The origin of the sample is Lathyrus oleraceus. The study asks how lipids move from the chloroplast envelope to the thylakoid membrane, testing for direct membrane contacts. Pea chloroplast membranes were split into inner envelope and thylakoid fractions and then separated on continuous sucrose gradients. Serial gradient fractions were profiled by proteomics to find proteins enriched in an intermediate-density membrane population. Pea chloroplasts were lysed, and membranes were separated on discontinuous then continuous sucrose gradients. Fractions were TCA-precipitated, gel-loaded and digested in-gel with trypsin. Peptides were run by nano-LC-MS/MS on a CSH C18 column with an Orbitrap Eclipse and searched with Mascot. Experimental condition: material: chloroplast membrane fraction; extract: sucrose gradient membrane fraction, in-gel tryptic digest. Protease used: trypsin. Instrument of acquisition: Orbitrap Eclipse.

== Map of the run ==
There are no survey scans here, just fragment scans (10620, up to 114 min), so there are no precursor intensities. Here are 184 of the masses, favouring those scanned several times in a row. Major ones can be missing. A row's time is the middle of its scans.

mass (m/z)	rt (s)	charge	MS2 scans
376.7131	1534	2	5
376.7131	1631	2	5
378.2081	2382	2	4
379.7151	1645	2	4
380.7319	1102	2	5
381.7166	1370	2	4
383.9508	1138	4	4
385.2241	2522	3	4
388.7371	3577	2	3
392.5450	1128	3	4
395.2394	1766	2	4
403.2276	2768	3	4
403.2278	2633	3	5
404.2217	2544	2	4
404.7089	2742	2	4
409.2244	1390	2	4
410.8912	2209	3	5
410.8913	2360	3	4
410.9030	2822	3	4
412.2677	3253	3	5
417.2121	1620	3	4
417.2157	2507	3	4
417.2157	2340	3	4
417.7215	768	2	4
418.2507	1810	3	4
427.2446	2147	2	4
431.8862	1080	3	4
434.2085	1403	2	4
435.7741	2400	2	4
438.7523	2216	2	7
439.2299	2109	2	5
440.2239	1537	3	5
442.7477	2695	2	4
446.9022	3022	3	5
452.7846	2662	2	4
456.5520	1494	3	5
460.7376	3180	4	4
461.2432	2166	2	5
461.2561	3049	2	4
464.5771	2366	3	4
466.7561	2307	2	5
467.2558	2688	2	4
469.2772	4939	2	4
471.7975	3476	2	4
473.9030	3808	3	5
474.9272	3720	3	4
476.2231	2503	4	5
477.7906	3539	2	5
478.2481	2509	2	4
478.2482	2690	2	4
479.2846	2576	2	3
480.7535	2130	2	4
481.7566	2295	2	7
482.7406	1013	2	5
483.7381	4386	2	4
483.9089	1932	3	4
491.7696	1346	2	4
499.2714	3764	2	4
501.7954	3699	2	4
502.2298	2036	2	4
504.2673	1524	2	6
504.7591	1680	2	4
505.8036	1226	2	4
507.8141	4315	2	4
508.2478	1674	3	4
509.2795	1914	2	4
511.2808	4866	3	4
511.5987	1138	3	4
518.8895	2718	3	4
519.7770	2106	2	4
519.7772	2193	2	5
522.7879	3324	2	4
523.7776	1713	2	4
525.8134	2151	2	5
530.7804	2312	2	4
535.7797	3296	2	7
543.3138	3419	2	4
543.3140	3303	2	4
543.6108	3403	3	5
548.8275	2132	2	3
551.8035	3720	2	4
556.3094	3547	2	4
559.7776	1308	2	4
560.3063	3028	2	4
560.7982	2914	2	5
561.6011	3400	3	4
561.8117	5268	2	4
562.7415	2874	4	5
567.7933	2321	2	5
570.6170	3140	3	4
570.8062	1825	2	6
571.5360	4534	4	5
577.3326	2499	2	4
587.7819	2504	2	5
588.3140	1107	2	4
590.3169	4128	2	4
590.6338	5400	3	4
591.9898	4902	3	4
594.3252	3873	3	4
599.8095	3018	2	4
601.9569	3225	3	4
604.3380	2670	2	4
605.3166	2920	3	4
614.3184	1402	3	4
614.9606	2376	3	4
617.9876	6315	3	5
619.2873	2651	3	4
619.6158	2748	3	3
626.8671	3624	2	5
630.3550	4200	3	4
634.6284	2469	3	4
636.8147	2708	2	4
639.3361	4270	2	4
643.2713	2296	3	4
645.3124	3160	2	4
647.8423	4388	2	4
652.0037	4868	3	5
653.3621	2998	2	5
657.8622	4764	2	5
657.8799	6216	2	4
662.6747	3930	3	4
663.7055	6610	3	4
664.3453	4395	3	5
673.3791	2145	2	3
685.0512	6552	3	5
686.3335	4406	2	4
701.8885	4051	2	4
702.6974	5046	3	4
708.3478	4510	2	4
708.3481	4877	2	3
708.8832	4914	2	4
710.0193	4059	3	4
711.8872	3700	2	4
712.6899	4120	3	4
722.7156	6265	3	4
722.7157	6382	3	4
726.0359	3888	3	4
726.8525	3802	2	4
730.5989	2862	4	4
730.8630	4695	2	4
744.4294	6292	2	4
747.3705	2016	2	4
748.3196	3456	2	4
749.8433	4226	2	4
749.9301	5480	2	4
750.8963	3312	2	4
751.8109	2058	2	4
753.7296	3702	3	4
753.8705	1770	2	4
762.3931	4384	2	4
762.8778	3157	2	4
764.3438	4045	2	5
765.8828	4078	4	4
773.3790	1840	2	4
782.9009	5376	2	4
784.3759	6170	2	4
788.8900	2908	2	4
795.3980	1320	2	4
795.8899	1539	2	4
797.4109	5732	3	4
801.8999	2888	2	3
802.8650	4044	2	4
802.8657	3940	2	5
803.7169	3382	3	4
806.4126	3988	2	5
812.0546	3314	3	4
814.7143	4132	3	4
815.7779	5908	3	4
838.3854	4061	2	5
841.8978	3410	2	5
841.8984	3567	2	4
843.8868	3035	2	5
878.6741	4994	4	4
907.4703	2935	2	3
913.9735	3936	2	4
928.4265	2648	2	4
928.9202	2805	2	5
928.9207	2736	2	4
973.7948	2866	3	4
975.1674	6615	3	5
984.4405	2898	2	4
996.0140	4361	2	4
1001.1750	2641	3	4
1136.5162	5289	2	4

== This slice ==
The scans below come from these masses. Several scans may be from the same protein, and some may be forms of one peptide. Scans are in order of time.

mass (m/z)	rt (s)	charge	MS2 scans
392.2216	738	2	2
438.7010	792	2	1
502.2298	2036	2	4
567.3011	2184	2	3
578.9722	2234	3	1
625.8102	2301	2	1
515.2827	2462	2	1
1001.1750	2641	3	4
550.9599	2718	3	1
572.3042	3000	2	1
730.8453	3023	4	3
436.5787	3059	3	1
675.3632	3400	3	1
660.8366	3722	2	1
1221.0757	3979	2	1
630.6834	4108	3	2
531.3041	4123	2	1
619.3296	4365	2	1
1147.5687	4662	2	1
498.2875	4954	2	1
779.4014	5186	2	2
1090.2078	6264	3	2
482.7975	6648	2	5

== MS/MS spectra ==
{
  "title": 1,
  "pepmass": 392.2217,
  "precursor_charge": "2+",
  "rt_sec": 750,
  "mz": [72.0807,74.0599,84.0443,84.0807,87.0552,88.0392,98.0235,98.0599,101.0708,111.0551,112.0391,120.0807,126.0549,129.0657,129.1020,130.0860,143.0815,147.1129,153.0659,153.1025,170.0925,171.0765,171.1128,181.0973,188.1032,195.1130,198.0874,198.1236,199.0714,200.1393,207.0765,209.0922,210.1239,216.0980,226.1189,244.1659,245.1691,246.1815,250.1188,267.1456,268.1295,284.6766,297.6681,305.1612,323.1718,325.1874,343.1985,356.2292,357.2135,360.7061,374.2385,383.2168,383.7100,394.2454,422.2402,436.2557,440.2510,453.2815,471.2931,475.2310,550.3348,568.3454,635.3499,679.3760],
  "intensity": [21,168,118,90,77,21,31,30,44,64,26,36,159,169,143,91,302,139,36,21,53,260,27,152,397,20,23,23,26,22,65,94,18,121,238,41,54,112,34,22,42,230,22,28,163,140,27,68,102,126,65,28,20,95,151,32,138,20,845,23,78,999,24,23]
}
Proposed peptide: NTPPQVK
Match probability: 99%
From: Uncharacterized protein (KIW84_056192, A0A9D4WYN2)
Labelled peaks:
ion	m/z
imm V	72.0807
imm T	74.0599
imm Q-17	84.0443
imm K-17	84.0807
a1	87.0552
imm Q	101.0708
y1-18	129.1020
y1-17	130.0860
y1	147.1129
a2	188.1032
PP internal	195.1130
b2-18	198.0874
PQ-28 internal	198.1236
b2-17	199.0714
b2	216.0980
PQ internal	226.1189
y2	246.1815
y5(2+)	284.6766
PPQ internal	323.1718
PQV internal	325.1874
y3-18	356.2292
y3-17	357.2135
y3	374.2385
precursor-18(2+)	383.2168
precursor-17(2+)	383.7100
PPQV internal	422.2402
y4-18	453.2815
y4	471.2931
y5	568.3454

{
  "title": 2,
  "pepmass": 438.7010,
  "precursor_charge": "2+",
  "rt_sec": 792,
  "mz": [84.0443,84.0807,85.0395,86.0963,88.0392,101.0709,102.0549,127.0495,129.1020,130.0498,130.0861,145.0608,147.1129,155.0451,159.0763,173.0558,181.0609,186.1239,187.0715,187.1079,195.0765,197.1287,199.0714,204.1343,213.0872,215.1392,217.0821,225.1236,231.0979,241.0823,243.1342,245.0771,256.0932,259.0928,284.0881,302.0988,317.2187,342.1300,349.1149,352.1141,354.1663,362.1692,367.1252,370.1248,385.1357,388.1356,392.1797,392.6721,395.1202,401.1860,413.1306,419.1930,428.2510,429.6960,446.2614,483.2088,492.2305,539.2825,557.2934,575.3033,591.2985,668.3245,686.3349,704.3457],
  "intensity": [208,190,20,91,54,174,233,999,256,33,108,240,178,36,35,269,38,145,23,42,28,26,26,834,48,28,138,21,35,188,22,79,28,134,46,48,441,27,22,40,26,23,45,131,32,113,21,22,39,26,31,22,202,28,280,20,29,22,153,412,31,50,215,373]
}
Proposed peptide: GDEEELGK
Match probability: 99%
From: Oxygen-evolving enhancer protein 1, chloroplastic (PSBO, P14226)
Labelled peaks:
ion	m/z
imm E-18	84.0443
imm K-17	84.0807
imm L/I	86.0963
imm D	88.0392
imm E	102.0549
y1-18	129.1020
y1-17	130.0861
a2	145.0608
y1	147.1129
b2-18	155.0451
b2	173.0558
y2-18	186.1239
y2-17	187.1079
y2	204.1343
EL-28 internal	215.1392
DE-28 internal	217.0821
EL-18 internal	225.1236
EE-28 internal	231.0979
EE-18 internal	241.0823
EL internal	243.1342
DE internal	245.0771
EE internal	259.0928
b3-18	284.0881
b3	302.0988
y3	317.2187
EEE-18 internal	370.1248
EEE internal	388.1356
y7-18(2+)	401.1860
b4-18	413.1306
y4-18	428.2510
precursor-18(2+)	429.6960
y4	446.2614
y5-18	557.2934
y5	575.3033
y6-18	686.3349
y6	704.3457

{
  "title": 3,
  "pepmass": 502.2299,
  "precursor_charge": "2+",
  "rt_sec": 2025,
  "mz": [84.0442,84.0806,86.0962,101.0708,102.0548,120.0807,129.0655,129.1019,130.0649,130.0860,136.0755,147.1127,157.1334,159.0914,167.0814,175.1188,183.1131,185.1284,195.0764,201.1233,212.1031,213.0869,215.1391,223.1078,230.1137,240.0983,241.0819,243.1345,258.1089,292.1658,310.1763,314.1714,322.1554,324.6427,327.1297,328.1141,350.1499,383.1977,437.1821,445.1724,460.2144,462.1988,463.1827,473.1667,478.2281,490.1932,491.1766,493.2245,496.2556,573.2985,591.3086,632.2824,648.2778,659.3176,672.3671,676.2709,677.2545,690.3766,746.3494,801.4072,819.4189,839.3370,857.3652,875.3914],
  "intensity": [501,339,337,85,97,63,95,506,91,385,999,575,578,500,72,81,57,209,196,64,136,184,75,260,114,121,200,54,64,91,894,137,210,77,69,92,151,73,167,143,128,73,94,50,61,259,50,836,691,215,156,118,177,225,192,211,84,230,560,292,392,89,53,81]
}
Proposed peptide: QESYWYK
Match probability: 99%
From: Uncharacterized protein (KIW84_061780, A0A9D4W584)
Labelled peaks:
ion	m/z
imm E-18	84.0442
imm K-17	84.0806
a1	101.0708
imm E	102.0548
y1-18	129.1019
y1-17	130.0860
imm Y	136.0755
y1	147.1127
imm W	159.0914
a2	230.1137
b2-18	240.0983
b2-17	241.0819
b2	258.1089
y2-18	292.1658
y2	310.1763
YW-28 internal	322.1554
b3-18	327.1297
b3-17	328.1141
YW internal	350.1499
SYW internal	437.1821
b4-18	490.1932
b4-17	491.1766
precursor-18(2+)	493.2245
y3	496.2556
y4	659.3176
b5-18	676.2709
b5-17	677.2545
y5	746.3494
b6-18	839.3370
y6	875.3914

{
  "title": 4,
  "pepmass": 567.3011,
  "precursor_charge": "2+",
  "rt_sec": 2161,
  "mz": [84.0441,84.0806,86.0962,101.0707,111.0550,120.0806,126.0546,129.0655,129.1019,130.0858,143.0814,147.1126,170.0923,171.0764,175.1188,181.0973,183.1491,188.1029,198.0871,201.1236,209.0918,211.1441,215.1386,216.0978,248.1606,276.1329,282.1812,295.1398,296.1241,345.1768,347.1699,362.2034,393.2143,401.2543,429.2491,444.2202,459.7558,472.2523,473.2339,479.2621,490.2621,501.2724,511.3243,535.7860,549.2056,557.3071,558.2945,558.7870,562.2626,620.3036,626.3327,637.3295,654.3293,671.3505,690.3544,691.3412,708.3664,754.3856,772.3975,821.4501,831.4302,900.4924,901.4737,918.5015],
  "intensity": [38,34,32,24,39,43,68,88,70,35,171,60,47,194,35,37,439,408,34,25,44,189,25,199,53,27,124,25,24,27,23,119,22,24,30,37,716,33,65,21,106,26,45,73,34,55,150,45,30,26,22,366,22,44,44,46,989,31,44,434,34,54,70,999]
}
Proposed peptide: NTPLAFQNTK
Match probability: 99%
From: Oxygen-evolving enhancer protein 1, chloroplastic (PSBO, P14226)
Labelled peaks:
ion	m/z
imm Q-17	84.0441
imm K-17	84.0806
imm L/I	86.0962
imm Q	101.0707
imm F	120.0806
y1-18	129.1019
y1-17	130.0858
y1	147.1126
PL-28 internal	183.1491
a2	188.1029
b2-18	198.0871
PL internal	211.1441
b2	216.0978
y2	248.1606
FQ internal	276.1329
PLA internal	282.1812
b3-18	295.1398
b3-17	296.1241
y3-17	345.1768
AFQ internal	347.1699
y3	362.2034
PLAF internal	429.2491
y8(2+)	459.7558
y4-18	472.2523
y4-17	473.2339
b5-18	479.2621
y4	490.2621
y9-18(2+)	501.2724
PLAFQ internal	557.3071
precursor-18(2+)	558.2945
precursor-17(2+)	558.7870
y5-17	620.3036
b6-18	626.3327
y5	637.3295
PLAFQN internal	671.3505
y6-18	690.3544
y6-17	691.3412
y6	708.3664
b7-18	754.3856
b7	772.3975
y7	821.4501
y8-18	900.4924
y8-17	901.4737
y8	918.5015

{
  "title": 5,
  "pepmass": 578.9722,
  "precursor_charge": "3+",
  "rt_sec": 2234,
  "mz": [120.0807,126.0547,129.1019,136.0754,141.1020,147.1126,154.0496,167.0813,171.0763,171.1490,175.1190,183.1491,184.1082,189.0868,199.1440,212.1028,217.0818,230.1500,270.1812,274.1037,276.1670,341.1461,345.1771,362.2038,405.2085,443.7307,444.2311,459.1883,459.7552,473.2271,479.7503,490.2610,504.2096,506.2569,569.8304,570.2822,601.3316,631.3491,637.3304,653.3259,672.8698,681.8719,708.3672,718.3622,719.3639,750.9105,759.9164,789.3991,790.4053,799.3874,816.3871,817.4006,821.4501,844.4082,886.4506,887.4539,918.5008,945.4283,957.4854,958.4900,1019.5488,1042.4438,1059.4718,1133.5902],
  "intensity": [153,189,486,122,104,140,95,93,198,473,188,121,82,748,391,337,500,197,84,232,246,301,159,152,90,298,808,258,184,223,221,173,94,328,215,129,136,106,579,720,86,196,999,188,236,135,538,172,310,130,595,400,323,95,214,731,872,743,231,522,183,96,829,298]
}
Relative to scan 4, the neutral mass is about 601.31 Da heavier. Recurring here: scan 4's y1, y3, y4, y5, y6, y7, y8 and y8(2+). Moved by the same mass: that scan's b2 to 817.4006 (b8 here).
Proposed peptide: SEGVTKNTPLAFQNTK
Match probability: 99%
From: Oxygen-evolving enhancer protein 1, chloroplastic (PSBO, P14226)
Labelled peaks:
ion	m/z
imm F	120.0807
y1-18	129.1019
y1	147.1126
a2	189.0868
b2	217.0818
y2-18	230.1500
b3	274.1037
y3-17	345.1771
y3	362.2038
y8(2+)	459.7552
y4	490.2610
y11(2+)	631.3491
y5	637.3304
y12-18(2+)	672.8698
y12(2+)	681.8719
y6	708.3672
y14-18(2+)	750.9105
y14(2+)	759.9164
b8-18	799.3874
b8	817.4006
y7	821.4501
y8	918.5008
y9	1019.5488
y10	1133.5902

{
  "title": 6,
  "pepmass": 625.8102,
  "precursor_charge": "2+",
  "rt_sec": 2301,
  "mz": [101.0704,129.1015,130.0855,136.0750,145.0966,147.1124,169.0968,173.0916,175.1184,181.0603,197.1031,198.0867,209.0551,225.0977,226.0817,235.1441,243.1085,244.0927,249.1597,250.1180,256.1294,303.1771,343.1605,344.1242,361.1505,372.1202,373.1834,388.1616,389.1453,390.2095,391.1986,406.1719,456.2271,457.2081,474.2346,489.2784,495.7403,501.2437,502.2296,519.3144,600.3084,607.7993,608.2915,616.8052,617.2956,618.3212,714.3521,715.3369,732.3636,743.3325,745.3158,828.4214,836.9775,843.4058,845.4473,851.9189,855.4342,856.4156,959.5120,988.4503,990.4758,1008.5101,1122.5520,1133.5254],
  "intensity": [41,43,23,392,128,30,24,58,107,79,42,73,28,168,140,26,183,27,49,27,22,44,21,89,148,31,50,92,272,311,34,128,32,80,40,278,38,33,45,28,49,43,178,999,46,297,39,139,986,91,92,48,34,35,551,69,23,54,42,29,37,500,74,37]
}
Proposed peptide: QNYLNEVSQR
Match probability: 99%
From: Uncharacterized protein (KIW84_020459, A0A9D4Y549)
Labelled peaks:
ion	m/z
a1	101.0704
imm Y	136.0750
y1	175.1184
b2-18	225.0977
b2-17	226.0817
b2	243.1085
NE internal	244.0927
y2	303.1771
NEV internal	343.1605
y3-17	373.1834
b3-18	388.1616
b3-17	389.1453
y3	390.2095
NYL internal	391.1986
b3	406.1719
y4	489.2784
b4-18	501.2437
b4-17	502.2296
y5-18	600.3084
precursor-18(2+)	616.8052
precursor-17(2+)	617.2956
y5	618.3212
y6-18	714.3521
y6-17	715.3369
y6	732.3636
b6-17	745.3158
y7-17	828.4214
b7-18	843.4058
y7	845.4473
y8	1008.5101
y9	1122.5520

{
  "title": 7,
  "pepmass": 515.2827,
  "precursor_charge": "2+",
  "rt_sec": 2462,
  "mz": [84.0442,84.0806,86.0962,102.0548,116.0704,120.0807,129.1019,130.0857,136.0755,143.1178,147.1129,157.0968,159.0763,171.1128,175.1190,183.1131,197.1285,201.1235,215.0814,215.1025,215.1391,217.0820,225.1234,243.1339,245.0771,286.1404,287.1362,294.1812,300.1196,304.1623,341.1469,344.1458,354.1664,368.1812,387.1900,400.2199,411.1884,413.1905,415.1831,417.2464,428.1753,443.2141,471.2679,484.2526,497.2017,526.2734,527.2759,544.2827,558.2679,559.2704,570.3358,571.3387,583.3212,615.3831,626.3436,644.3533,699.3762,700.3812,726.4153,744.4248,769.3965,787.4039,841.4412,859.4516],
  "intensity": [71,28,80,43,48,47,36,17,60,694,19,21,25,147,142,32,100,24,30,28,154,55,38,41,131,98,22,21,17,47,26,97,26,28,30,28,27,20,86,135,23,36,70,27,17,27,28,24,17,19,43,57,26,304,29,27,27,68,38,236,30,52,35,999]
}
Proposed peptide: AVDEVVLER
Match probability: 99%
From: Uncharacterized protein (KIW84_064008, A0A9D4WBJ9)
Labelled peaks:
ion	m/z
imm E-18	84.0442
imm L/I	86.0962
imm E	102.0548
a2	143.1178
b2	171.1128
y1	175.1190
VD internal	215.1025
LE-28 internal	215.1391
DE-28 internal	217.0820
LE-18 internal	225.1234
LE internal	243.1339
DE internal	245.0771
b3	286.1404
y2-17	287.1362
y2	304.1623
VDE internal	344.1458
a4	387.1900
y3-17	400.2199
b4	415.1831
y3	417.2464
VDEV internal	443.2141
y5	615.3831
y6	744.4248
y7-18	841.4412
y7	859.4516

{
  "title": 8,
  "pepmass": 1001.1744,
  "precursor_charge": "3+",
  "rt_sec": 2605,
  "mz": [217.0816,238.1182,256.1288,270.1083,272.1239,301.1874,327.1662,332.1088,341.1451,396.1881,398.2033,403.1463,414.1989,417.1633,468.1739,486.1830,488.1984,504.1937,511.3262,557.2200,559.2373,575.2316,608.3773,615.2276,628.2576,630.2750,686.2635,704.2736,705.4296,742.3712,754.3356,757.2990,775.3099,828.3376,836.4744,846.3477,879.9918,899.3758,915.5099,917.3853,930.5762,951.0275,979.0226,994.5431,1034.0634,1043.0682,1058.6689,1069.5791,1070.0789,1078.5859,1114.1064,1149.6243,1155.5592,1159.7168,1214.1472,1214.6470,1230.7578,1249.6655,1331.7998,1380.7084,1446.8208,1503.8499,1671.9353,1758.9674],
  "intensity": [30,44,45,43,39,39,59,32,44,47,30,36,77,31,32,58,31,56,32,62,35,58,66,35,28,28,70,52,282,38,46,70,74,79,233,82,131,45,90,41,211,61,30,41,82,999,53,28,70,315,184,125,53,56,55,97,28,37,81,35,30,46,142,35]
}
Proposed peptide: ASEDTAEAAAPSAASPAGDTATKPKPPPIGPK
Match probability: 99%
From: Uncharacterized protein (KIW84_061780, A0A9D4W584)
Labelled peaks:
ion	m/z
SE internal	217.0816
APS-18 internal	238.1182
APS internal	256.1288
b3-18	270.1083
AEA internal	272.1239
y3	301.1874
AAPS internal	327.1662
SED internal	332.1088
PAGD internal	341.1451
b4	403.1463
PSAAS internal	414.1989
EDTA internal	417.1633
b5-18	486.1830
b5	504.1937
y5	511.3262
b6-18	557.2200
b6	575.2316
y6	608.3773
b7-18	686.2635
b7	704.2736
y7	705.4296
b8-18	757.2990
b8	775.3099
b9-18	828.3376
y17(2+)	836.4744
b9	846.3477
y18(2+)	879.9918
b10-18	899.3758
y19(2+)	915.5099
b10	917.3853
y9	930.5762
y20(2+)	951.0275
y21(2+)	994.5431
y22-18(2+)	1034.0634
y22(2+)	1043.0682
y10	1058.6689
y23-18(2+)	1069.5791
y23-17(2+)	1070.0789
y23(2+)	1078.5859
y24(2+)	1114.1064
y25(2+)	1149.6243
y11	1159.7168
y26(2+)	1214.1472
y26(2+) M+1	1214.6470
y12	1230.7578
y27(2+)	1249.6655
y13	1331.7998
y14	1446.8208
y15	1503.8499
y17	1671.9353
y18	1758.9674

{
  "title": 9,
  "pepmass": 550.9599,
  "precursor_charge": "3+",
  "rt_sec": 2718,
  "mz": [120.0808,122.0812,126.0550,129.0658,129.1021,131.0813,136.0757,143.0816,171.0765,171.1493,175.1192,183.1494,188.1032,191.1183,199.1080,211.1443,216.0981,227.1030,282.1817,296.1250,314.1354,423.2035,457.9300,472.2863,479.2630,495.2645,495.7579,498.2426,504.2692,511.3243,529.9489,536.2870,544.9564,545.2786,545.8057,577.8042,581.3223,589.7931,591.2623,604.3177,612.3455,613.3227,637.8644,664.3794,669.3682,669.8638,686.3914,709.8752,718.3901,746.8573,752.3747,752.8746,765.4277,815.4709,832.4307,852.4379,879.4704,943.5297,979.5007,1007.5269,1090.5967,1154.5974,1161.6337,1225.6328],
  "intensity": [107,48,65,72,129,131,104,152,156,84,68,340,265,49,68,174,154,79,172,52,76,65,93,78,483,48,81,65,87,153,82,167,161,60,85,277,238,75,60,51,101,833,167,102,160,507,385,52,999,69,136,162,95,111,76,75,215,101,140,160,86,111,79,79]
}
Compared with scan 4, the neutral mass is about 517.27 Da heavier. Shared peaks include scan 4's b2. Shifted by that mass: scan 4's y1 to 664.3794 (y5 here), y2 to 765.4277 (y6 here), y3 to 879.4704 (y7 here), y4 to 1007.5269 (y8 here), y5 to 1154.5974 (y9 here).
Proposed peptide: NTPLAFQNTKLM(ox)TR
Match probability: 99%
From: Oxygen-evolving enhancer protein 1, chloroplastic (PSBO, P14226)
Labelled peaks:
ion	m/z
imm F	120.0808
y1	175.1192
PL-28 internal	183.1494
a2	188.1032
TP internal	199.1080
PL internal	211.1443
b2	216.0981
PLA internal	282.1817
b3-17	296.1250
y3	423.2035
y4-64	472.2863
b5-18	479.2630
y8-18(2+)	495.2645
y8-17(2+)	495.7579
y8(2+)	504.2692
y4	536.2870
precursor-18(3+)	544.9564
precursor-17(3+)	545.2786
y9-64(2+)	545.8057
y9(2+)	577.8042
y10-64(2+)	581.3223
y10-18(2+)	604.3177
y10(2+)	613.3227
y11-64(2+)	637.8644
y5	664.3794
y11(2+)	669.8638
y12-64(2+)	686.3914
y12-17(2+)	709.8752
y12(2+)	718.3901
y6	765.4277
y7-64	815.4709
y7	879.4704
y8-64	943.5297
y8	1007.5269
y9-64	1090.5967
y9	1154.5974
y10-64	1161.6337
y10	1225.6328

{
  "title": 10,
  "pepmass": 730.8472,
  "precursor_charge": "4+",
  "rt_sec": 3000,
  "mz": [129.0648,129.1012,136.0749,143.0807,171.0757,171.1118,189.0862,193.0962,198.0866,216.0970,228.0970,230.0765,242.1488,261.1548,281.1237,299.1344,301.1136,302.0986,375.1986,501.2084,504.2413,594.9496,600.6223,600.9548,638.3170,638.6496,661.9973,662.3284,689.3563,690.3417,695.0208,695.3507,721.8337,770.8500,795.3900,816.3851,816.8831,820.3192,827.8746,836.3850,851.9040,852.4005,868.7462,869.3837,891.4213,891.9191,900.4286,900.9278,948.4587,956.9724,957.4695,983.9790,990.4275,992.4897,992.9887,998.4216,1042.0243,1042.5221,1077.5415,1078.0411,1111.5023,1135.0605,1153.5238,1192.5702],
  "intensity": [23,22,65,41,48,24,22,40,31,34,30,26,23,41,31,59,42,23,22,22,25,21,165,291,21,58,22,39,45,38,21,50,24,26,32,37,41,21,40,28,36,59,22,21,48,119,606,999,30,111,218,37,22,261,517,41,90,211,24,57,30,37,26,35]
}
Proposed peptide: GASTGYDNAVALPAGGRGDEEELGKEN(deam)NK
Match probability: 60%
Other contenders: GASTGYDN(deam)AVALPAGGRGDEEELGKENNK (confidence 15%); GASTGYDNAVALPAGGRGDEEELGKENN(deam)K (confidence 10%)
From: Oxygen-evolving enhancer protein 1, chloroplastic (PSBO, P14226)
Labelled peaks for the leading candidate:
ion	m/z
b2	129.0648
y1-18	129.1012
imm Y	136.0749
ST-18 internal	171.0757
AV internal	171.1118
ST internal	189.0862
b3-18	198.0866
b3	216.0970
DN internal	230.0765
y2	261.1548
b4-18	299.1344
DNA internal	301.1136
GDE internal	302.0986
y17(3+)	600.9548
y18(3+)	638.6496
y19(3+)	662.3284
y6	690.3417
y20(3+)	695.3507
y23(3+)	795.3900
y15(2+)	816.8831
b9-17	820.3192
y16(2+)	852.4005
y25(3+)	868.7462
y17-18(2+)	891.9191
y17(2+)	900.9278
y18-18(2+)	948.4587
y18(2+)	957.4695
y19-18(2+)	983.9790
b11-17	990.4275
y19(2+)	992.9887
y20(2+)	1042.5221
y21(2+)	1078.0411
y22(2+)	1135.0605
y23(2+)	1192.5702

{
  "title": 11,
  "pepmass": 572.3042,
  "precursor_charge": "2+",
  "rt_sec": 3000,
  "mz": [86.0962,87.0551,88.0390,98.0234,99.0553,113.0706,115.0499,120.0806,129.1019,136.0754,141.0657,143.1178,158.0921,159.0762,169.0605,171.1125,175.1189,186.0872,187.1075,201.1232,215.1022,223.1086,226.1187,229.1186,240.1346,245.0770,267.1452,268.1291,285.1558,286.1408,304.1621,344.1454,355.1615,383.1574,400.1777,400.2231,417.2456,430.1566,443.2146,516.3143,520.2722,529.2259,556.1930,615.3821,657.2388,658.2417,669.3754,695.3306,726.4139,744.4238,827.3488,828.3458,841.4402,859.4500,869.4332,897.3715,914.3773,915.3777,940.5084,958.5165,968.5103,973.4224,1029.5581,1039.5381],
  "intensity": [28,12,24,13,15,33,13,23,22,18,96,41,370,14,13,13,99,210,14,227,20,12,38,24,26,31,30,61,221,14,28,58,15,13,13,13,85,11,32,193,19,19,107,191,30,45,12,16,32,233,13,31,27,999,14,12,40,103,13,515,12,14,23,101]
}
Relative to scan 7, this peptide measures about 114.04 Da heavier. Recurring here: scan 7's y1, y2, y3, y5, y6 and y7. Moved by the same mass: scan 7's b2 to 285.1558 (b3 here), b4 to 529.2259 (b5 here).
Proposed peptide: NAVDEVVLER
Match probability: 99%
From: Uncharacterized protein (KIW84_064008, A0A9D4WBJ9)
Labelled peaks:
ion	m/z
imm L/I	86.0962
a1	87.0551
imm D	88.0390
AV-28 internal	143.1178
a2	158.0921
b2-17	169.0605
AV internal	171.1125
y1	175.1189
b2	186.0872
VD-28 internal	187.1075
EV-28 internal	201.1232
VD internal	215.1022
EV internal	229.1186
DE internal	245.0770
b3-18	267.1452
b3-17	268.1291
b3	285.1558
AVD internal	286.1408
y2	304.1621
VDE internal	344.1454
b4-17	383.1574
y3-17	400.2231
y3	417.2456
VDEV internal	443.2146
y4	516.3143
b5	529.2259
y5	615.3821
y6-18	726.4139
y6	744.4238
y7-18	841.4402
y7	859.4500
y8-18	940.5084
y8	958.5165
y9	1029.5581

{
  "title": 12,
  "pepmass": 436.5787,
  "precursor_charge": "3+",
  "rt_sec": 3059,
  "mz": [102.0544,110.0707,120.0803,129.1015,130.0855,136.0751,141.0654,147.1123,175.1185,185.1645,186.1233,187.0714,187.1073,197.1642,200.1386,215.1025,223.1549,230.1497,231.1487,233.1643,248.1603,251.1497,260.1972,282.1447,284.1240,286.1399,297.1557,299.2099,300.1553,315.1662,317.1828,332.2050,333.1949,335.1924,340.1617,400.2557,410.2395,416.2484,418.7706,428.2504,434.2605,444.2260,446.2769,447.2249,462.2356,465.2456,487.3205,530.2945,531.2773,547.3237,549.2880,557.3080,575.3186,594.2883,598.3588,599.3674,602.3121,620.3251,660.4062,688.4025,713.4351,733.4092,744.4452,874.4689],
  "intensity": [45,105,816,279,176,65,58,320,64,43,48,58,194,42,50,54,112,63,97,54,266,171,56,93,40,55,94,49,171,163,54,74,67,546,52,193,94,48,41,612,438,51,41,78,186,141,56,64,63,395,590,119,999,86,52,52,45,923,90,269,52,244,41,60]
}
Proposed peptide: KGEIFLADVSTK
Match probability: 99%
From: Uncharacterized protein (KIW84_043896, A0A9D4XIS5)
Labelled peaks:
ion	m/z
imm E	102.0544
imm F	120.0803
y1-18	129.1015
y1-17	130.0855
y1	147.1123
b2	186.1233
GE internal	187.0714
VS internal	187.1073
DV internal	215.1025
y2-18	230.1497
y2	248.1603
GEI-18 internal	282.1447
ADV internal	286.1399
b3-18	297.1557
GEI internal	300.1553
b3	315.1662
y3-18	317.1828
y3	335.1924
a4	400.2557
b4-18	410.2395
y4-18	416.2484
b4	428.2504
y4	434.2605
GEIF internal	447.2249
y5-18	531.2773
a5	547.3237
y5	549.2880
b5-18	557.3080
b5	575.3186
y6-18	602.3121
y6	620.3251
a6	660.4062
b6	688.4025
y7	733.4092
b8	874.4689

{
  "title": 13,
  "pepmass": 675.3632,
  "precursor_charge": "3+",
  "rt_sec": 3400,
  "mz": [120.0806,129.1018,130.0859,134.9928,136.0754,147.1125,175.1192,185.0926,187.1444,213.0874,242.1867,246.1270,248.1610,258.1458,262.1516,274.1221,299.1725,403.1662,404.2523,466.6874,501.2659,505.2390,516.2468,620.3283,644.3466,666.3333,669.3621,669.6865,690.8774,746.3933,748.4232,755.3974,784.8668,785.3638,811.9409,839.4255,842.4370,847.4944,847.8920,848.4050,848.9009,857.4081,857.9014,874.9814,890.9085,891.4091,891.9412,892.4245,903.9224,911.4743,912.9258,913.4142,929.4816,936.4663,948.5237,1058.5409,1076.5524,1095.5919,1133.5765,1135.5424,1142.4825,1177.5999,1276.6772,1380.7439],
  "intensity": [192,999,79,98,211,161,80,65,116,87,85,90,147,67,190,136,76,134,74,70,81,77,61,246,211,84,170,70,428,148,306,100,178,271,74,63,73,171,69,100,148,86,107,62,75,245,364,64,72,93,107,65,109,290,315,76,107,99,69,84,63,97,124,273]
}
Proposed peptide: KLC(cam)LEPTSFTVKSEGVTK
Match probability: 99%
From: Oxygen-evolving enhancer protein 1, chloroplastic (PSBO, P14226)
Labelled peaks:
ion	m/z
imm F	120.0806
y1-18	129.1018
y1-17	130.0859
y1	147.1125
b2	242.1867
LC(cam)-28 internal	246.1270
y2	248.1610
y5-18(2+)	258.1458
LC(cam) internal	274.1221
C(cam)LE internal	403.1662
y4	404.2523
y6	620.3283
b5	644.3466
precursor-18(3+)	669.3621
precursor-17(3+)	669.6865
y13(2+)	690.8774
b13(2+)	746.3933
y7	748.4232
y14(2+)	755.3974
y15(2+)	811.9409
b15(2+)	839.4255
b7	842.4370
y8	847.4944
y16(2+)	891.9412
b8-18	911.4743
b8	929.4816
b9-18	1058.5409
b9	1076.5524
y10	1095.5919
b10	1177.5999
b11	1276.6772
y13	1380.7439

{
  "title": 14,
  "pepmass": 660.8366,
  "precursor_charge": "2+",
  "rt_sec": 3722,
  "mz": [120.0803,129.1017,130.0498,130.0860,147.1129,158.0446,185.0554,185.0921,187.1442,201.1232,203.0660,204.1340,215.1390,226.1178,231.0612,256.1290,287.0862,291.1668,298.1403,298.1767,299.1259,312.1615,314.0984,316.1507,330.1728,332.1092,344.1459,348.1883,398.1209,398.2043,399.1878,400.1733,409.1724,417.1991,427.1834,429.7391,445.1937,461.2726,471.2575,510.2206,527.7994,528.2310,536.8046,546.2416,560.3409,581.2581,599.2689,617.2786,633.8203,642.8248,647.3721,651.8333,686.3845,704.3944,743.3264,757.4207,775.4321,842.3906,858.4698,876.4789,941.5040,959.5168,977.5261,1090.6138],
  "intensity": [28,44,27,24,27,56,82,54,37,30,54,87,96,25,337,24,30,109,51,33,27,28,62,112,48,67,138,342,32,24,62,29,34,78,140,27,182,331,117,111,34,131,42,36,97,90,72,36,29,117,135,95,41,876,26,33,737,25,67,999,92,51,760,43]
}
Proposed peptide: N(deam)DLTTAGSVLGSGK
Match probability: 99%
From: Maintenance of Photosystem II under High light 2 C-terminal domain-containing protein (KIW84_041312, A0A9D4X9L1)
Labelled peaks:
ion	m/z
y1-18	129.1017
y1-17	130.0860
y1	147.1129
LT-28 internal	187.1442
a2	203.0660
y2	204.1340
LT internal	215.1390
b2	231.0612
y3	291.1668
a3	316.1507
b3	344.1459
y4	348.1883
a4	417.1991
b4-18	427.1834
y10-18(2+)	429.7391
b4	445.1937
y5	461.2726
b5-18	528.2310
y12-18(2+)	536.8046
b5	546.2416
y6	560.3409
b6-18	599.2689
b6	617.2786
y7	647.3721
precursor-18(2+)	651.8333
y8-18	686.3845
y8	704.3944
b8-18	743.3264
y9-18	757.4207
y9	775.4321
b9-18	842.3906
y10-18	858.4698
y10	876.4789
y11-18	959.5168
y11	977.5261
y12	1090.6138

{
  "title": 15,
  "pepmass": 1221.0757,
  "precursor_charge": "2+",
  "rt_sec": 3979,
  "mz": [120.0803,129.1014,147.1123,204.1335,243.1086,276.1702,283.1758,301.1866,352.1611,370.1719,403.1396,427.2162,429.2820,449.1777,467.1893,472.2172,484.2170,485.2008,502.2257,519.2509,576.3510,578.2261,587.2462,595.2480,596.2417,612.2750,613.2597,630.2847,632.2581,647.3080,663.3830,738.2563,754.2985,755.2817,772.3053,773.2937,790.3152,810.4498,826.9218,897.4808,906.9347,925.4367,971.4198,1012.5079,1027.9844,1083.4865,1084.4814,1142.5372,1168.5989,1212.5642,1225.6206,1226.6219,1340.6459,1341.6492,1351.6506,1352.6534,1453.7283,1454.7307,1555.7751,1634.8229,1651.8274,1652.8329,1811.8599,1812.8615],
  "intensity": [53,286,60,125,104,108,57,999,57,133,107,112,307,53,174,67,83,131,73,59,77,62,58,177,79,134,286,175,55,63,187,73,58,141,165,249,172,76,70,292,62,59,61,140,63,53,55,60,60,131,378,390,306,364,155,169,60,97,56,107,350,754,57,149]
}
Proposed peptide: GTGTANQC(cam)PTIDGGVDSFSFKPGK
Match probability: 99%
From: Oxygen-evolving enhancer protein 1, chloroplastic (PSBO, P14226)
Labelled peaks:
ion	m/z
imm F	120.0803
y1-18	129.1014
y1	147.1123
y2	204.1335
NQ internal	243.1086
FK internal	276.1702
y3-18	283.1758
y3	301.1866
b5-18	370.1719
NQC(cam) internal	403.1396
PTID internal	427.2162
y4	429.2820
b6-18	484.2170
b6-17	485.2008
b6	502.2257
y5	576.3510
b7-18	612.2750
b7-17	613.2597
b7	630.2847
y6	663.3830
b8-18	772.3053
b8-17	773.2937
b8	790.3152
y7	810.4498
y8	897.4808
y9	1012.5079
b11-18	1083.4865
b11-17	1084.4814
y11	1168.5989
precursor-17(2+)	1212.5642
y12	1225.6206
y12 M+1	1226.6219
y13	1340.6459
y13 M+1	1341.6492
y14	1453.7283
y14 M+1	1454.7307
y16	1651.8274
y17	1811.8599

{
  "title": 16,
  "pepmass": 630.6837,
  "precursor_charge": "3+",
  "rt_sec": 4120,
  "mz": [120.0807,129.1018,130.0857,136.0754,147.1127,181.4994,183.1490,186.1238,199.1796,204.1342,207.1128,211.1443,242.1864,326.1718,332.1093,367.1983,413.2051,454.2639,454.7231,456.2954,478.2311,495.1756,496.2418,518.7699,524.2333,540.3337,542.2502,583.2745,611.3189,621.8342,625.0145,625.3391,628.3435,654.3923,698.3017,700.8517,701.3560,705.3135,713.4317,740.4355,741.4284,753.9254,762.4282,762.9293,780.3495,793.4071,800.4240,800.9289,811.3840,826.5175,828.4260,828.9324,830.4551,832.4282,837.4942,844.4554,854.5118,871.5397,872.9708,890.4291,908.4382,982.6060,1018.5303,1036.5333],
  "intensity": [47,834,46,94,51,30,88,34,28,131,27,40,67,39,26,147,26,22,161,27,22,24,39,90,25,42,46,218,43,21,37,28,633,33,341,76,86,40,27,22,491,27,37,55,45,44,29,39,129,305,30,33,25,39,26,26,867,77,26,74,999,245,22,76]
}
Proposed peptide: not identified

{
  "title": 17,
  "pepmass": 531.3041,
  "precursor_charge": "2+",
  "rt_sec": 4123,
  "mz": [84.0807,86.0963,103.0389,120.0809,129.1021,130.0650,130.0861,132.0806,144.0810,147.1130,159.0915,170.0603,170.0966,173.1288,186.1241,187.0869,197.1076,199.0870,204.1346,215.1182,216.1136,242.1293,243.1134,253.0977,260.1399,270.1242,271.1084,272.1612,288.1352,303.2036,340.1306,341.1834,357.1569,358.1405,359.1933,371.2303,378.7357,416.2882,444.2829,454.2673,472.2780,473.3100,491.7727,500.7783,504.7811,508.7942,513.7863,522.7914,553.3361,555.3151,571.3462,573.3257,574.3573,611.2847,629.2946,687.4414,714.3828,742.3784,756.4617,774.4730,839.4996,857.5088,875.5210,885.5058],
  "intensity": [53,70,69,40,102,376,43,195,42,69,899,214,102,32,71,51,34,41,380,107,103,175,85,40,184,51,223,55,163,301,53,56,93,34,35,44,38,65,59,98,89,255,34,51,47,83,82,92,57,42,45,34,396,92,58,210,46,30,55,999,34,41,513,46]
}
Proposed peptide: WTSLTGLVGK
Match probability: 99%
From: Maintenance of Photosystem II under High light 2 C-terminal domain-containing protein (KIW84_041312, A0A9D4X9L1)
Labelled peaks:
ion	m/z
imm K-17	84.0807
imm L/I	86.0963
y1-18	129.1021
y1-17	130.0861
y1	147.1130
imm W	159.0915
y2-18	186.1241
y2	204.1346
a2	260.1399
b2-18	270.1242
LTG internal	272.1612
b2	288.1352
y3	303.2036
b3-18	357.1569
SLTG internal	359.1933
TGLV internal	371.2303
y8-18(2+)	378.7357
y4	416.2882
y5	473.3100
precursor-17(2+)	522.7914
y6	574.3573
y7	687.4414
y8-18	756.4617
y8	774.4730
y9-18	857.5088
y9	875.5210

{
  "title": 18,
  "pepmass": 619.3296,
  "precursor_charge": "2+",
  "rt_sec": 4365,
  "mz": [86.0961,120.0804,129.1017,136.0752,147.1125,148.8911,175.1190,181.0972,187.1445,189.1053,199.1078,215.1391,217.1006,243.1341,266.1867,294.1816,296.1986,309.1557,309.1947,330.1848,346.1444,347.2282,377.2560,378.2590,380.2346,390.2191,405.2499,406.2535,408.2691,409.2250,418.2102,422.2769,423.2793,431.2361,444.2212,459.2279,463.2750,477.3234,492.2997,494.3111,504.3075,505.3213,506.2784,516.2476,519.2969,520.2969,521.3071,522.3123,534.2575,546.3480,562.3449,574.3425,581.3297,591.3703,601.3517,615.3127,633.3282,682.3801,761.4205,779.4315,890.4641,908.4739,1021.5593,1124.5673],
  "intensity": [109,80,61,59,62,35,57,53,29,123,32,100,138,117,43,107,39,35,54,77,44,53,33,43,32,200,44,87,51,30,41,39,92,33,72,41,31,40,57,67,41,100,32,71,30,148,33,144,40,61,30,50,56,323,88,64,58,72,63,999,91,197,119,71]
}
Proposed peptide: LCLEPTSFTVK
Match probability: 99%
From: Oxygen-evolving enhancer protein 1, chloroplastic (PSBO, P14226)
Labelled peaks:
ion	m/z
imm L/I	86.0961
imm F	120.0804
y1-18	129.1017
y1	147.1125
PT-18 internal	181.0972
a2	189.1053
PT internal	199.1078
LE-28 internal	215.1391
b2	217.1006
LE internal	243.1341
b3	330.1848
CLE internal	346.1444
y3	347.2282
y7(2+)	390.2191
a4	431.2361
b4	459.2279
PTSFT internal	534.2575
y5	581.3297
PTSFTV internal	633.3282
y6	682.3801
y7-18	761.4205
y7	779.4315
y8-18	890.4641
y8	908.4739
y9	1021.5593
y10	1124.5673

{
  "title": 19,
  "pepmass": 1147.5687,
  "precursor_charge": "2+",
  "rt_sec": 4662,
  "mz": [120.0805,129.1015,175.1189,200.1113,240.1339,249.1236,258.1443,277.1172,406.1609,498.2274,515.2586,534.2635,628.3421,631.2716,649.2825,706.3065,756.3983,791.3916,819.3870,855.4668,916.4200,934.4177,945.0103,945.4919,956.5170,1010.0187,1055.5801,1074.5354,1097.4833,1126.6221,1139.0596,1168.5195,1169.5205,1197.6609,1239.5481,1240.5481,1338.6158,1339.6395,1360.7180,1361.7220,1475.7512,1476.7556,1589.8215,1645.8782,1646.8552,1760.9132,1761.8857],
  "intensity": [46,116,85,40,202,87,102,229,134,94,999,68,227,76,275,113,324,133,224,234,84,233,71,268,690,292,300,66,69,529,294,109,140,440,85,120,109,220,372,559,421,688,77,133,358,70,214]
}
Proposed peptide: FEEKDGIDYAAVTVQLPGGER
Match probability: 99%
From: Oxygen-evolving enhancer protein 1, chloroplastic (PSBO, P14226)
Labelled peaks:
ion	m/z
imm F	120.0805
y1	175.1189
EK-18 internal	240.1339
a2	249.1236
EK internal	258.1443
b2	277.1172
b3	406.1609
y5-17	498.2274
y5	515.2586
b4	534.2635
y6	628.3421
b5-18	631.2716
b5	649.2825
b6	706.3065
y7	756.3983
a7	791.3916
b7	819.3870
y8	855.4668
b8-18	916.4200
b8	934.4177
y9	956.5170
y10	1055.5801
b9	1097.4833
y11	1126.6221
precursor-17(2+)	1139.0596
b10	1168.5195
b10 M+1	1169.5205
y12	1197.6609
b11	1239.5481
b11 M+1	1240.5481
b12	1338.6158
y13	1360.7180
y13 M+1	1361.7220
y14	1475.7512
y14 M+1	1476.7556
y16	1645.8782
b16-18	1761.8857

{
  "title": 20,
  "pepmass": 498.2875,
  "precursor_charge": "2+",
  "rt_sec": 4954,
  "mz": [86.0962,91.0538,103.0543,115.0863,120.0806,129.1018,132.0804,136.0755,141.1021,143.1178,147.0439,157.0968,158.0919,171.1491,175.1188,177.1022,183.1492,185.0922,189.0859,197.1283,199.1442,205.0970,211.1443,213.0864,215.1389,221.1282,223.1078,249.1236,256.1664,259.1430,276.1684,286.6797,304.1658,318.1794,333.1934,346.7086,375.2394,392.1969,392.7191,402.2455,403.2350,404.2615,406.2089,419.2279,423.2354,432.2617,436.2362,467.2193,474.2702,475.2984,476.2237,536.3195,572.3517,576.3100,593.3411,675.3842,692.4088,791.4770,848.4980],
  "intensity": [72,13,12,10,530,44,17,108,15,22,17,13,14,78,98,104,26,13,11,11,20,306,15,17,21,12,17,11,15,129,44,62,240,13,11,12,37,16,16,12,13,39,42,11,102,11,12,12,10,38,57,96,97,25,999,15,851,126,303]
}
Proposed peptide: FGVVGLFTR
Match probability: 99%
From: Mitochondrial phosphate carrier protein 3 (KIW84_033143, A0A9D5AZK3)
Labelled peaks:
ion	m/z
imm L/I	86.0962
imm F	120.0806
GV-28 internal	129.1018
GV internal	157.0968
y1-17	158.0919
VV-28 internal	171.1491
y1	175.1188
a2	177.1022
VV internal	199.1442
b2	205.0970
FT-28 internal	221.1282
FT internal	249.1236
GVV internal	256.1664
y2-17	259.1430
y2	276.1684
b3	304.1658
GLF internal	318.1794
y6(2+)	346.7086
a4	375.2394
b4	403.2350
y3-17	406.2089
GLFT internal	419.2279
y3	423.2354
y4	536.3195
y5-17	576.3100
y5	593.3411
y6-17	675.3842
y6	692.4088
y7	791.4770
y8	848.4980

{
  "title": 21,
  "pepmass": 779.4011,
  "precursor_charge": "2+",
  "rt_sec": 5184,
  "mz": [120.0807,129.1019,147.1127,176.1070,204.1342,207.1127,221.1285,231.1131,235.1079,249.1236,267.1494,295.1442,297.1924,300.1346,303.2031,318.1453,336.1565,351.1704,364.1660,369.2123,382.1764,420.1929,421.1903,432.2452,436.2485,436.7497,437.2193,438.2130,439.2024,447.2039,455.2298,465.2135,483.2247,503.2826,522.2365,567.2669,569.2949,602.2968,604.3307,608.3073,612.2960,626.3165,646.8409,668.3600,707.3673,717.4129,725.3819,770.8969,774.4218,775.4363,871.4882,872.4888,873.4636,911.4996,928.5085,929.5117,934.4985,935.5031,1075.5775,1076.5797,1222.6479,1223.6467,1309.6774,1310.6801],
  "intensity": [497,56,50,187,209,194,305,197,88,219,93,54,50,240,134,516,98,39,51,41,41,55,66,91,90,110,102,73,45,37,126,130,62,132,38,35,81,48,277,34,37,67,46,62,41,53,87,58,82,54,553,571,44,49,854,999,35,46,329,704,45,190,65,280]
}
Proposed peptide: FTSFFGPGITAEVGK
Match probability: 99%
From: Thylakoid membrane protein slr0575 (KIW84_011567, A0A9D5BFD0)
Labelled peaks:
ion	m/z
imm F	120.0807
y1-18	129.1019
y1	147.1127
y2	204.1342
SF-28 internal	207.1127
a2	221.1285
b2-18	231.1131
SF internal	235.1079
b2	249.1236
FF-28 internal	267.1494
FF internal	295.1442
y3	303.2031
b3-18	318.1453
b3	336.1565
SFF-18 internal	364.1660
PGIT internal	369.2123
SFF internal	382.1764
y4	432.2452
y9(2+)	436.2485
a4	455.2298
b4-18	465.2135
b4	483.2247
y5	503.2826
PGITAE internal	569.2949
y6	604.3307
y7	717.4129
y9	871.4882
y9 M+1	872.4888
y10	928.5085
y10 M+1	929.5117
y11	1075.5775
y12	1222.6479
y13	1309.6774

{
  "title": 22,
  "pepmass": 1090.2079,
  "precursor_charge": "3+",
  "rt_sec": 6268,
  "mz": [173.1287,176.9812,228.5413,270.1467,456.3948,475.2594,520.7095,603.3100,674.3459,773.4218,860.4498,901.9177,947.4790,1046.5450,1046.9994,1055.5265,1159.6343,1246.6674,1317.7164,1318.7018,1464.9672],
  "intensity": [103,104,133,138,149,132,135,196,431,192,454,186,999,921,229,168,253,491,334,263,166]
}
Proposed peptide: LSSSPEEKTEVDTFNSSLASLVSSVAQNDVK
Match probability: 90%
From: Maintenance of Photosystem II under High light 2 C-terminal domain-containing protein (KIW84_041312, A0A9D4X9L1)
Labelled peaks:
ion	m/z
a2	173.1287
b3-18	270.1467
y4	475.2594
y5	603.3100
y6	674.3459
y7	773.4218
y8	860.4498
y9	947.4790
y10	1046.5450
b20-17(2+)	1046.9994
y11	1159.6343
y12	1246.6674
y13	1317.7164

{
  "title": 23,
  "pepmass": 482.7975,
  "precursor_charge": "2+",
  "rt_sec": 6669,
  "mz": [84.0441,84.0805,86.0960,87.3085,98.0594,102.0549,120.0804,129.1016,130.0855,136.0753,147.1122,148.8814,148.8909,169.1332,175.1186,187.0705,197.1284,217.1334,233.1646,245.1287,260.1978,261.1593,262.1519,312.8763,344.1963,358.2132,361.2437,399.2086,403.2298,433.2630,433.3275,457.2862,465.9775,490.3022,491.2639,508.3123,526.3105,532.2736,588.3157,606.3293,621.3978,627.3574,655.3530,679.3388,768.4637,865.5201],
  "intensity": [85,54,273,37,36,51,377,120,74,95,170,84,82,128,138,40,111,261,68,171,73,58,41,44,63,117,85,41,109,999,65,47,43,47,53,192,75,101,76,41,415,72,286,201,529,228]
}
Proposed peptide: VPFLFTIK
Match probability: 99%
From: Oxygen-evolving enhancer protein 1, chloroplastic (PSBO, P14226)
Labelled peaks:
ion	m/z
imm K-17	84.0805
imm L/I	86.0960
imm F	120.0804
y1-18	129.1016
y1-17	130.0855
y1	147.1122
a2	169.1332
b2	197.1284
PF-28 internal	217.1334
FL-28 internal	233.1646
PF internal	245.1287
y2	260.1978
FL internal	261.1593
b3	344.1963
PFL internal	358.2132
y3	361.2437
y7(2+)	433.2630
b4	457.2862
y4-18	490.3022
y4	508.3123
PFLFT internal	606.3293
y5	621.3978
y6	768.4637
y7	865.5201

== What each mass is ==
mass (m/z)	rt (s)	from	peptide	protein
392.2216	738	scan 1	NTPPQVK	Uncharacterized protein (A0A9D4WYN2)
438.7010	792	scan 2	GDEEELGK	PSBO
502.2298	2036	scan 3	QESYWYK	Uncharacterized protein (A0A9D4W584)
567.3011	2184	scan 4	NTPLAFQNTK	PSBO
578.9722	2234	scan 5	SEGVTKNTPLAFQNTK	PSBO
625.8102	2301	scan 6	QNYLNEVSQR	Uncharacterized protein (A0A9D4Y549)
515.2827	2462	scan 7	AVDEVVLER	Uncharacterized protein (A0A9D4WBJ9)
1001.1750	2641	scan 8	ASEDTAEAAAPSAASPAGDTATKPKPPPIGPK	Uncharacterized protein (A0A9D4W584)
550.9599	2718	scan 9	NTPLAFQNTKLM(ox)TR	PSBO
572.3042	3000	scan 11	NAVDEVVLER	Uncharacterized protein (A0A9D4WBJ9)
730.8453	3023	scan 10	GASTGYDNAVALPAGGRGDEEELGKEN(deam)NK (site uncertain)	PSBO
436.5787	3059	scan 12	KGEIFLADVSTK	Uncharacterized protein (A0A9D4XIS5)
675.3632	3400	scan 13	KLC(cam)LEPTSFTVKSEGVTK	PSBO
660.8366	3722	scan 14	N(deam)DLTTAGSVLGSGK	Maintenance of Photosystem II under High light 2 C-terminal domain-containing protein (A0A9D4X9L1)
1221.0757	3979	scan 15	GTGTANQC(cam)PTIDGGVDSFSFKPGK	PSBO
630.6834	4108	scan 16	unknown	-
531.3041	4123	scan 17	WTSLTGLVGK	Maintenance of Photosystem II under High light 2 C-terminal domain-containing protein (A0A9D4X9L1)
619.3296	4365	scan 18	LCLEPTSFTVK	PSBO
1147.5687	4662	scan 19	FEEKDGIDYAAVTVQLPGGER	PSBO
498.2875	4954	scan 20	FGVVGLFTR	Mitochondrial phosphate carrier protein 3 (A0A9D5AZK3)
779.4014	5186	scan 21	FTSFFGPGITAEVGK	Thylakoid membrane protein slr0575 (A0A9D5BFD0)
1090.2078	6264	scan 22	LSSSPEEKTEVDTFNSSLASLVSSVAQNDVK	Maintenance of Photosystem II under High light 2 C-terminal domain-containing protein (A0A9D4X9L1)
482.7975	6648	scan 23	VPFLFTIK	PSBO

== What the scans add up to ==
- Scans 2, 4, 5, 9, 10, 13, 15, 18, 19 and 23: 10 peptides of Oxygen-evolving enhancer protein 1, chloroplastic (PSBO, P14226). These scans cover residues 103-126, 131-162, 184-212 and 244-272 of its 329 residues.
- Scans 3 and 8: 2 peptides of Uncharacterized protein (KIW84_061780, A0A9D4W584). These scans cover residues 53-84 and 94-100 of its 144 residues.
- Scans 7 and 11: 2 peptides of Uncharacterized protein (KIW84_064008, A0A9D4WBJ9). These scans cover residues 407-415 and 455-464 of its 686 residues.
- Scans 14, 17 and 22: 3 peptides of Maintenance of Photosystem II under High light 2 C-terminal domain-containing protein (KIW84_041312, A0A9D4X9L1). These scans cover residues 127-140, 156-186 and 202-211 of its 215 residues.